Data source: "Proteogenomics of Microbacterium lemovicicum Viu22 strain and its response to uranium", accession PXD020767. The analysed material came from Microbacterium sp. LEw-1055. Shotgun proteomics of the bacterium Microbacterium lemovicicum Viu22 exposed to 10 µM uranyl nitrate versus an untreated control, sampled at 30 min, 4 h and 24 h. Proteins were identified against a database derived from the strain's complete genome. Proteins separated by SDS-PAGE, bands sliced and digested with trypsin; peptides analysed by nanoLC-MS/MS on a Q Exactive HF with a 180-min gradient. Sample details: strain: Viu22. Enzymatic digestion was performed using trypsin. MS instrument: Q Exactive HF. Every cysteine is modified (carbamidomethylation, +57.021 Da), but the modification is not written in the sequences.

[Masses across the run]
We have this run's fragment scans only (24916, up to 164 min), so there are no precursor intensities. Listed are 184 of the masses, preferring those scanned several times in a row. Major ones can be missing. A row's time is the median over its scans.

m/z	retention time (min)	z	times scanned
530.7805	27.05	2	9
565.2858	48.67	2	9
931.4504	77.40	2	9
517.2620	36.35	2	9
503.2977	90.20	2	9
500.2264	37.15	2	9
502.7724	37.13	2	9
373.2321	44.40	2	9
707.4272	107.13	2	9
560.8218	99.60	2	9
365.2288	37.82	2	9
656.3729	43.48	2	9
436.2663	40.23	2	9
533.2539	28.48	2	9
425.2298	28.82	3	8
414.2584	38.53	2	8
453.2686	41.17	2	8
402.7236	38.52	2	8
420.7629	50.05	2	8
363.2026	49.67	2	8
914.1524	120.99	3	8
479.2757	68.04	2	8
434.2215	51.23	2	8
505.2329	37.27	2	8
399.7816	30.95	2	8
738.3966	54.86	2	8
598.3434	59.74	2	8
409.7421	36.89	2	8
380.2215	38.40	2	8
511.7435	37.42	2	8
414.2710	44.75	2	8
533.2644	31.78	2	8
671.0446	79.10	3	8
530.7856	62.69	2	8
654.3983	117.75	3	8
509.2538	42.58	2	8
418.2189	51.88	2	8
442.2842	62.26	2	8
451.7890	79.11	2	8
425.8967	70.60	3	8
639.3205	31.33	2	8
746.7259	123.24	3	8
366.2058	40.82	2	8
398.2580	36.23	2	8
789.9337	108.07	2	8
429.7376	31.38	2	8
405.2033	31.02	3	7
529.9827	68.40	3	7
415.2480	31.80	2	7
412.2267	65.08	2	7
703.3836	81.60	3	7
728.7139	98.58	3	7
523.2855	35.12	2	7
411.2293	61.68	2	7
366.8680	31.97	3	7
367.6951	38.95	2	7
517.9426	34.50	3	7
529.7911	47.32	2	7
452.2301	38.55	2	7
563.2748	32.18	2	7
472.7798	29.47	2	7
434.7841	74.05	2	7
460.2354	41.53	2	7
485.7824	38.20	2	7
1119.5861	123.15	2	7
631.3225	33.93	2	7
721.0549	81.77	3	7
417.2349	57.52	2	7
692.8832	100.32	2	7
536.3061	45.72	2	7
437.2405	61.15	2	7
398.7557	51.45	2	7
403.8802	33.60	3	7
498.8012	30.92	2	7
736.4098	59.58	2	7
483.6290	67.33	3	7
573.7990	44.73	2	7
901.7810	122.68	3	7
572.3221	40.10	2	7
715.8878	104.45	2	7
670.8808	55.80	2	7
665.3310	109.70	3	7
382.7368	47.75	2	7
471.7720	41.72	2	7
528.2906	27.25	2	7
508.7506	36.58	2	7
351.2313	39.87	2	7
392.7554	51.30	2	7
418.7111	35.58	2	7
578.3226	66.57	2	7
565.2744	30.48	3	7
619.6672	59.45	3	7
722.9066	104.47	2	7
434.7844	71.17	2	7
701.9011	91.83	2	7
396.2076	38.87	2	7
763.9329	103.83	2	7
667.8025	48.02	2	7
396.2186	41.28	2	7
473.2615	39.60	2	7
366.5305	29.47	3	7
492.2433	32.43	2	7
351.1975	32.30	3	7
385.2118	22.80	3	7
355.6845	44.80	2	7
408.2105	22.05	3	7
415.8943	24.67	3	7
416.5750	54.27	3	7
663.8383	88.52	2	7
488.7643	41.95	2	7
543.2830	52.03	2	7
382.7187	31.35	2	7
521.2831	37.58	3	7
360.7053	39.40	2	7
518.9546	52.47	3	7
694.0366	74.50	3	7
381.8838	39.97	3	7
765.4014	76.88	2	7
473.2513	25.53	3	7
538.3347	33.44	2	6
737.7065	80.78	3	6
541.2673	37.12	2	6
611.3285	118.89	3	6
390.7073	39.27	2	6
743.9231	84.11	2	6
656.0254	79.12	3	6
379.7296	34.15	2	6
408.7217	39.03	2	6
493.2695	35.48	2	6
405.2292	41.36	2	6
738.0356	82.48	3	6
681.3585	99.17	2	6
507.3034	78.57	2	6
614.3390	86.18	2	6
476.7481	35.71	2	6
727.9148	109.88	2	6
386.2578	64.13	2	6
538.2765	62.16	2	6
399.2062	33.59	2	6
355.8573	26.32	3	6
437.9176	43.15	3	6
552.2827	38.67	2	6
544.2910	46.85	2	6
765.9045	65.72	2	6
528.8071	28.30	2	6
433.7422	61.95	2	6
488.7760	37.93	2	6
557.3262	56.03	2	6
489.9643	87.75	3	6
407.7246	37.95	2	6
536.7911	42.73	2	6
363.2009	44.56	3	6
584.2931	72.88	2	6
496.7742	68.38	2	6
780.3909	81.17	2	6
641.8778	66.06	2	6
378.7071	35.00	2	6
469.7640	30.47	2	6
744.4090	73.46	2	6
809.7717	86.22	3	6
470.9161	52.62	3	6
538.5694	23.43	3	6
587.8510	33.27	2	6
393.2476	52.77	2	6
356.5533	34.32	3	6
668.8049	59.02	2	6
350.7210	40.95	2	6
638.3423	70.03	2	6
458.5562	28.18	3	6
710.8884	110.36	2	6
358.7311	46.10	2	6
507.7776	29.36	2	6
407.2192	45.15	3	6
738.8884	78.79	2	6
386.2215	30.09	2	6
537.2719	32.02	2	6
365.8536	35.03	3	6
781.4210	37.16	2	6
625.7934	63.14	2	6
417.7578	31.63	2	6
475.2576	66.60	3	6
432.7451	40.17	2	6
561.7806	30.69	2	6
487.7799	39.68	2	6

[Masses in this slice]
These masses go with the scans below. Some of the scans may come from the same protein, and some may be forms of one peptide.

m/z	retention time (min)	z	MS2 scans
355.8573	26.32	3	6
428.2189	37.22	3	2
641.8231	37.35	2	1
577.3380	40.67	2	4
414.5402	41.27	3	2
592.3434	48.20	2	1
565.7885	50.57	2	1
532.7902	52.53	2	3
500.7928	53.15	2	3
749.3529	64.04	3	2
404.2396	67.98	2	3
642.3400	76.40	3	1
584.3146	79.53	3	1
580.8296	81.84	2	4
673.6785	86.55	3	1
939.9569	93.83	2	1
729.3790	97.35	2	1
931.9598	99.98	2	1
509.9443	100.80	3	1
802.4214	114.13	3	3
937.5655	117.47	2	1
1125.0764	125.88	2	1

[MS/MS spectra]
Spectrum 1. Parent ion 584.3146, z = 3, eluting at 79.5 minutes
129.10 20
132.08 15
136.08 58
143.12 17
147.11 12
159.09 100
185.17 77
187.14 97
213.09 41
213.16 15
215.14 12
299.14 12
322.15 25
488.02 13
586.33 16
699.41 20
Putative peptide: LVWYYNNVLGRPEK
Conf.: 90%
Peak labels:
y1-H2O	129.10
imm(Y)	136.08
y1	147.11
imm(W)	159.09
a2	185.17
b2	213.16
y5	586.33
y6	699.41

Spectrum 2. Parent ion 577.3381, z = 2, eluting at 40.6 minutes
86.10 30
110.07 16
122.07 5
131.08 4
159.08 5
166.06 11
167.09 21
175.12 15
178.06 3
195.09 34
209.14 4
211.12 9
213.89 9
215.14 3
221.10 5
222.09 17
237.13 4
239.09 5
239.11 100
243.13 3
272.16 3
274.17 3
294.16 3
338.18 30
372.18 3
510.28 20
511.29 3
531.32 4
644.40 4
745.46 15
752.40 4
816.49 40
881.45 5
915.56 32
Putative peptide: THVATIVASVR
Conf.: 99%
Peak labels:
imm(L/I)	86.10
imm(H)	110.07
internal AS-CO	131.08
internal AS	159.08
y1	175.12
internal HV-CO	209.14
a2	211.12
internal TI	215.14
b2-H2O	221.10
internal HV	237.13
b2	239.11
internal VAT	272.16
b3	338.18
y5	531.32
y7	745.46
y8	816.49
y9	915.56

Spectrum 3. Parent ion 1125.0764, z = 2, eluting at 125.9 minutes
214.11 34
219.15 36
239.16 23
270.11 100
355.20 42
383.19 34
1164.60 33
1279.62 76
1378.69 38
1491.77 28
Putative peptide: VFEPGDIIVDGGNALFTDTIR
Conf.: 60%
Could also be: other (prob. 40%)
Peak labels:
a2	219.15
internal PGD	270.11
internal PGDI	383.19
y11	1164.60
y12	1279.62
y13	1378.69
y14	1491.77

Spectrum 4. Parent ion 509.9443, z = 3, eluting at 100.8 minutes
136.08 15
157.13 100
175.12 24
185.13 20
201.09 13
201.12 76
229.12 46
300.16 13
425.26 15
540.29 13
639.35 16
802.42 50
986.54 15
Putative peptide: ALDLEAIYVDLHR
Conf.: 99%
Peak labels:
imm(Y)	136.08
a2	157.13
y1	175.12
b2	185.13
internal EA	201.09
internal LD-CO	201.12
internal LD	229.12
b3	300.16
y3	425.26
y4	540.29
y5	639.35
y6	802.42
y8	986.54

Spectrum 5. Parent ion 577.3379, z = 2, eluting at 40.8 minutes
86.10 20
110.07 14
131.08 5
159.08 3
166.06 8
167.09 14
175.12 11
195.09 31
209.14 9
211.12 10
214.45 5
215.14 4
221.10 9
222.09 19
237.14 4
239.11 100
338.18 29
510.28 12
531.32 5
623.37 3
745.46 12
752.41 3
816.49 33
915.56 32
The same precursor as scan 2 and at about the same time. The peaks in common include scan 2's b2, b3, y1, y5, y7, y8 and y9.
Putative peptide: THVATIVASVR
Conf.: 99%
Peak labels:
imm(L/I)	86.10
imm(H)	110.07
internal AS-CO	131.08
internal AS	159.08
y1	175.12
internal HV-CO	209.14
a2	211.12
internal TI	215.14
b2-H2O	221.10
internal HV	237.14
b2	239.11
b3	338.18
y5	531.32
y7	745.46
y8	816.49
y9	915.56

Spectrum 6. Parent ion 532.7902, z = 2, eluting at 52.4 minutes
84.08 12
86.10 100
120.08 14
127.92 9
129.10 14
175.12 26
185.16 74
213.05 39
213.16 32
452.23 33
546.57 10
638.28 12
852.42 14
Putative peptide: LVITADGGYR
Conf.: 90%
Peak labels:
imm(L/I)	86.10
y1	175.12
a2	185.16
b2	213.16
y4	452.23
y6	638.28
y8	852.42

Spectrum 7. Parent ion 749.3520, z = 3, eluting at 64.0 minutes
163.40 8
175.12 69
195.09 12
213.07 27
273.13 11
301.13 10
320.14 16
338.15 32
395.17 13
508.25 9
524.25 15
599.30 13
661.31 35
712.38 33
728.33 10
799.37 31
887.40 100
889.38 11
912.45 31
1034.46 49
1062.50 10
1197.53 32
Putative peptide: AEHGLGYAIHYFPEHAYDR
Conf.: 99%
Peak labels:
y1	175.12
internal HG	195.09
internal HY-CO	273.13
internal HY	301.13
b3-H2O	320.14
b3	338.15
b4	395.17
b5	508.25
y4	524.25
y5	661.31
b7	728.33
b8	799.37
y7	887.40
b9	912.45
y8	1034.46
y9	1197.53

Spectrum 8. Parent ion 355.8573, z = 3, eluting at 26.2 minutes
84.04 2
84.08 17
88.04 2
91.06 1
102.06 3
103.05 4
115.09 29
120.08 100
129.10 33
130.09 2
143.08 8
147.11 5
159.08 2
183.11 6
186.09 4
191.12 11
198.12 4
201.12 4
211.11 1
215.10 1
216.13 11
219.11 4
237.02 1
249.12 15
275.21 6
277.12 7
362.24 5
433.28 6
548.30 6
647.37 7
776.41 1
Putative peptide: AAFEVDASKK
Conf.: 99%
Peak labels:
imm(E-H2O)	84.04
imm(K-NH3)	84.08
imm(D)	88.04
imm(E)	102.06
a2	115.09
imm(F)	120.08
y1-H2O	129.10
y1-NH3	130.09
b2	143.08
y1	147.11
internal AS	159.08
internal AF-CO	191.12
internal SK-H2O	198.12
internal VD	215.10
internal SK	216.13
internal AF	219.11
internal FE-CO	249.12
y2	275.21
internal FE	277.12
y3	362.24
y4	433.28
y5	548.30
y6	647.37
y7	776.41

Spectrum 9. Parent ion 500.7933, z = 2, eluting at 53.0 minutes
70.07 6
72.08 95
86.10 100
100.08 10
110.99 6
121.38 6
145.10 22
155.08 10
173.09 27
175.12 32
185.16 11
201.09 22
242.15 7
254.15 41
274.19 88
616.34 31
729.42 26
Putative peptide: ATVIQVDVR
Conf.: 99%
Peak labels:
imm(V)	72.08
imm(L/I)	86.10
a2	145.10
b2-H2O	155.08
b2	173.09
y1	175.12
internal IQ	242.15
b3-H2O	254.15
y2	274.19
y5	616.34
y6	729.42

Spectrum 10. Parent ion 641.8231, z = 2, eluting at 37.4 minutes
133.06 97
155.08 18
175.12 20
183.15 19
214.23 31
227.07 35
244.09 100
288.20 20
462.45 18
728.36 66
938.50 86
Putative peptide: DQTPLSSHELR
Conf.: 99%
Peak labels:
y1	175.12
b2-NH3	227.07
b2	244.09
y2	288.20
y6	728.36
y8	938.50

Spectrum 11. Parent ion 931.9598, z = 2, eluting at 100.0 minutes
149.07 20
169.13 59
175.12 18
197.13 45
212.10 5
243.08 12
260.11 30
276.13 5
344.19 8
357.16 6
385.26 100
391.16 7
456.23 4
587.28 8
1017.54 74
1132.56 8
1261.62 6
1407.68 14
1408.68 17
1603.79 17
Putative peptide: MQPVFQDPYGSIDPLR
Conf.: 70%
Could also be: MQPVFQDPYGSLDPLR (prob. 20%)
The I/L forms fit the peaks equally well.
Peak labels under the best match:
internal PV-CO	169.13
y1	175.12
internal PV	197.13
b2-NH3	243.08
b2	260.11
internal FQ	276.13
internal PVF	344.19
b3	357.16
y3	385.26
internal FQD	391.16
b4	456.23
internal PVFQD	587.28
y9	1017.54
y10	1132.56
y12	1407.68
y12 M+1	1408.68
y14	1603.79

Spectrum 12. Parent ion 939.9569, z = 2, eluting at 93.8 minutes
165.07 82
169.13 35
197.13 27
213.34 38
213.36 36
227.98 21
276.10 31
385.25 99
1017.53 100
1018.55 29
Putative peptide: M(ox)QPVFQDPYGSIDPLR
Conf.: 45%
Could also be: M(ox)QPVFQDPYGSLDPLR (prob. 15%); other (prob. 40%)
The I/L forms fit the peaks equally well.
Peak labels under the best match:
internal PV-CO	169.13
internal PV	197.13
b2	276.10
y3	385.25
y9	1017.53

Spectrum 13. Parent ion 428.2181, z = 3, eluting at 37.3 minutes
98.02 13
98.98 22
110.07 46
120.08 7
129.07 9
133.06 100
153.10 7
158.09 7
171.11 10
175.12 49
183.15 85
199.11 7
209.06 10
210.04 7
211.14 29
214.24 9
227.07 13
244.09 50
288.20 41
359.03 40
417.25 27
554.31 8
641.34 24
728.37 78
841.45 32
Same neutral mass as scan 10, in a different charge state and at about the same time. Shared peaks include scan 10's b2, y1, y2 and y6.
Putative peptide: DQTPLSSHELR
Conf.: 99%
Peak labels:
imm(H)	110.07
y1-NH3	158.09
internal TP-CO	171.11
y1	175.12
internal PL-CO	183.15
internal TP	199.11
internal PL	211.14
b2-NH3	227.07
b2	244.09
y2	288.20
y3	417.25
y4	554.31
y5	641.34
y6	728.37
y7	841.45

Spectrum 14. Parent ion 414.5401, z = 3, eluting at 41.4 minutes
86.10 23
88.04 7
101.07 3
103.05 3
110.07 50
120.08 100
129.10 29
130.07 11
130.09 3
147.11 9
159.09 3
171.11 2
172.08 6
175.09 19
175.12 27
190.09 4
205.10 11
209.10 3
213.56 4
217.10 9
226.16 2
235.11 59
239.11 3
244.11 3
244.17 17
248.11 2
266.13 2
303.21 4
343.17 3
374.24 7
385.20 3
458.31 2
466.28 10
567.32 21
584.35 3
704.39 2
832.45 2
Putative peptide: DFFGAHTYKR
Conf.: 99%
Peak labels:
a1	88.04
imm(H)	110.07
imm(F)	120.08
y1	175.12
internal FG	205.10
internal AH	209.10
a2	235.11
internal HT	239.11
internal GAH	266.13
y2	303.21
y3	466.28
y4	567.32
y5	704.39
y7	832.45

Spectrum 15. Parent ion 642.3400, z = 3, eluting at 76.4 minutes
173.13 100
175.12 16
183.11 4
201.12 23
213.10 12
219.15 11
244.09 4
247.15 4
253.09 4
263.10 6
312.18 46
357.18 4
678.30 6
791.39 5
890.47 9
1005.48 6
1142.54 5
Putative peptide: TVLDAGLLHDVIGGHDHR
Conf.: 90%
Peak labels:
a2	173.13
y1	175.12
b2-H2O	183.11
b2	201.12
internal DAG	244.09
internal HD	253.09
y2	312.18
internal LDAG	357.18
y6	678.30
y7	791.39
y8	890.47
y9	1005.48
y10	1142.54

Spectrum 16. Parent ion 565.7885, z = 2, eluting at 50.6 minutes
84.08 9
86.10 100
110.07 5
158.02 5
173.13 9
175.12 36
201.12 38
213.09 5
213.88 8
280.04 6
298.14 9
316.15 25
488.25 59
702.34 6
Putative peptide: LSDIVDPTDR
Conf.: 99%
Peak labels:
imm(L/I)	86.10
a2	173.13
y1	175.12
b2	201.12
internal DP	213.09
b3-H2O	298.14
b3	316.15
y4	488.25
y6	702.34

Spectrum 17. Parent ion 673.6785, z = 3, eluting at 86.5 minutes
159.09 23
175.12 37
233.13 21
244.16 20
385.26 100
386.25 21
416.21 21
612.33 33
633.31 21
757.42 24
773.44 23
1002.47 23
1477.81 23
Putative peptide: RMQPVFQDPYGSIDPLR
Conf.: 70%
Could also be: RMQPVFQDPYGSLDPLR (prob. 20%)
The I/L forms fit the peaks equally well.
Peak labels under the best match:
y1	175.12
y3	385.26
b3	416.21
b5	612.33
y7	757.42
b8	1002.47

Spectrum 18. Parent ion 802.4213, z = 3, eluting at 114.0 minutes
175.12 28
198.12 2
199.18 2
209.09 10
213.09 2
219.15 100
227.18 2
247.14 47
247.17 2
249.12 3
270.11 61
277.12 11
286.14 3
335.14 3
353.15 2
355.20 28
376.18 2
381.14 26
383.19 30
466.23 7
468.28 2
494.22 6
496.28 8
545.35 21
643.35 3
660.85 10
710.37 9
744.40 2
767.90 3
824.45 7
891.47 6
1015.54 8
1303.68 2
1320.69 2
Putative peptide: VFEPGDIIVDGGNALFTDTIRR
Conf.: 90%
Peak labels:
y1	175.12
internal II-CO	199.18
a2	219.15
internal II	227.18
b2	247.14
internal FT	249.12
internal PGD	270.11
internal FE	277.12
internal GDI	286.14
b3	376.18
internal PGDI	383.19
internal PGDII	496.28
y4	545.35
y5-NH3	643.35
y12 2+	660.85
y6-NH3	744.40
y14 2+	767.90
y15 2+	824.45
y7-NH3	891.47
y19 2+	1015.54
y12-NH3	1303.68
y12	1320.69

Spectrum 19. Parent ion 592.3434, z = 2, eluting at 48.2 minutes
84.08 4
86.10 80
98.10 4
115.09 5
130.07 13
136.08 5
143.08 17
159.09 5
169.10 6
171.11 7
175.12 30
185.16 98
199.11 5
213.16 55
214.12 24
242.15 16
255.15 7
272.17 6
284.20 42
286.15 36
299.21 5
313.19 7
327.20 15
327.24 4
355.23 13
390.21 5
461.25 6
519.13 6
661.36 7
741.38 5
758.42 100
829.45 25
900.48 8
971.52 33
Putative peptide: LVAAAPSLASQR
Conf.: 75%
Could also be: LVAAAPSIASQR (prob. 20%)
The I/L forms fit the peaks equally well.
Peak labels under the best match:
imm(L/I)	86.10
internal AA-CO	115.09
internal AA	143.08
internal AP	169.10
internal VA	171.11
y1	175.12
a2	185.16
b2	213.16
internal AAA	214.12
internal VAA	242.15
b3	284.20
y2-NH3	286.15
internal VAAA	313.19
a4	327.24
b4	355.23
y4	461.25
y6	661.36
y7-NH3	741.38
y7	758.42
y8	829.45
y9	900.48
y10	971.52

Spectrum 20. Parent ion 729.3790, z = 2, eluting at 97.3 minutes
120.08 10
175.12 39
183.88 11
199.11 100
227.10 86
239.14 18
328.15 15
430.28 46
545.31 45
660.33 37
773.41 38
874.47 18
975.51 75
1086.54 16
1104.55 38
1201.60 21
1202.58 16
Putative peptide: (ac)-TLPETTLDDAALR
Conf.: 99%
Peak labels:
y1	175.12
internal PE-CO	199.11
internal PE	227.10
b2-H2O	239.14
internal PET	328.15
y4	430.28
y5	545.31
y6	660.33
y7	773.41
y8	874.47
y9	975.51
y10-H2O	1086.54
y10	1104.55
y11	1201.60

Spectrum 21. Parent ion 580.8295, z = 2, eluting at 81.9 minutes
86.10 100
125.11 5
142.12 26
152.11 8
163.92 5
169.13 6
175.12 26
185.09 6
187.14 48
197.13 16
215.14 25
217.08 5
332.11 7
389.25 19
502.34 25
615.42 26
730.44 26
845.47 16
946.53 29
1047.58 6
Putative peptide: LTTDDLITLR
Conf.: 99%
Peak labels:
imm(L/I)	86.10
y1	175.12
a2	187.14
b2-H2O	197.13
b2	215.14
internal TD	217.08
internal TDD	332.11
y3	389.25
y4	502.34
y5	615.42
y6	730.44
y7	845.47
y8	946.53

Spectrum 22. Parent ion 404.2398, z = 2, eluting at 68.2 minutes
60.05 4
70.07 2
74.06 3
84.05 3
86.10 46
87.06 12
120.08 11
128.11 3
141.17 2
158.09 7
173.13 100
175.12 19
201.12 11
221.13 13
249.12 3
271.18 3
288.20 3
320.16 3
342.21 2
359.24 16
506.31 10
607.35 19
Putative peptide: SLTFALR
Conf.: 99%
Peak labels:
a1	60.05
imm(T)	74.06
imm(L/I)	86.10
imm(F)	120.08
y1-NH3	158.09
a2	173.13
y1	175.12
b2	201.12
internal TF-CO	221.13
internal TF	249.12
y2-NH3	271.18
y2	288.20
internal TFA	320.16
y3-NH3	342.21
y3	359.24
y4	506.31
y5	607.35

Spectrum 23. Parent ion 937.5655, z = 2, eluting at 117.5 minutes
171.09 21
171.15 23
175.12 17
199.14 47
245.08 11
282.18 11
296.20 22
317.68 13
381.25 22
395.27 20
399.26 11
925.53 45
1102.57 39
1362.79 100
Putative peptide: VVVTLPGAVLPGPFPIAAR
Conf.: 90%
Peak labels:
a2	171.15
y1	175.12
b2	199.14
internal PIA	282.18
b4-H2O	381.25
b4	399.26
y9	925.53
y14	1362.79

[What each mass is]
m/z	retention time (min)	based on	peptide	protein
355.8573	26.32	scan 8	AAFEVDASKK	-
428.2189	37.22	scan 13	DQTPLSSHELR	-
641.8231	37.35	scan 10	DQTPLSSHELR	-
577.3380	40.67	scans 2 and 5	THVATIVASVR	-
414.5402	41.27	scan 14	DFFGAHTYKR	gndA
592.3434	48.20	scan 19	LVAAAPSLASQR (I or L uncertain)	ABC transporter ATP-binding protein (A0A4Y3QMI3)
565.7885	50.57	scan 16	LSDIVDPTDR	fabH
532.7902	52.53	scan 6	LVITADGGYR	acsA
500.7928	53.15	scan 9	ATVIQVDVR	-
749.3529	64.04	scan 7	AEHGLGYAIHYFPEHAYDR	-
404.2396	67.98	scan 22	SLTFALR	pheT
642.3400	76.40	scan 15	TVLDAGLLHDVIGGHDHR	-
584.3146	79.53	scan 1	LVWYYNNVLGRPEK	-
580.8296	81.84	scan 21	LTTDDLITLR	-
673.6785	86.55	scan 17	RMQPVFQDPYGSIDPLR (I or L uncertain)	ABC transporter ATP-binding protein (A0A4Y3QMI3)
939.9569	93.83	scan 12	M(ox)QPVFQDPYGSIDPLR (only a guess)	ABC transporter ATP-binding protein (A0A4Y3QMI3), if the peptide is right
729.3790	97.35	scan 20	(ac)-TLPETTLDDAALR	-
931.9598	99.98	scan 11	MQPVFQDPYGSIDPLR (I or L uncertain)	ABC transporter ATP-binding protein (A0A4Y3QMI3)
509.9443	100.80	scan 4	ALDLEAIYVDLHR	-
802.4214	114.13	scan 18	VFEPGDIIVDGGNALFTDTIRR	a variant or close relative of gndA
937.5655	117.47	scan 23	VVVTLPGAVLPGPFPIAAR	a variant or close relative of pheT
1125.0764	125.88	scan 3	VFEPGDIIVDGGNALFTDTIR (uncertain)	a variant or close relative of gndA, if the peptide is right

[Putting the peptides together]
- Scans 11, 17 and 19: 3 peptides of ABC transporter ATP-binding protein (MTE01_21040, A0A4Y3QMI3, Microbacterium testaceum). These scans cover residues 260-271 and 379-395 of its 554 residues. Scan 12 may belong here too.
- Scans 14 and 18: 2 peptides of 6-phosphogluconate dehydrogenase, decarboxylating (gndA, A0AAJ5VDA5, Microbacterium maritypicum) or of its close relatives. Scan 3 may belong here too.
- Scans 22 and 23: 2 peptides of Phenylalanine--tRNA ligase beta subunit (pheT, A0A147F1Z4, Microbacterium testaceum) or of its close relatives.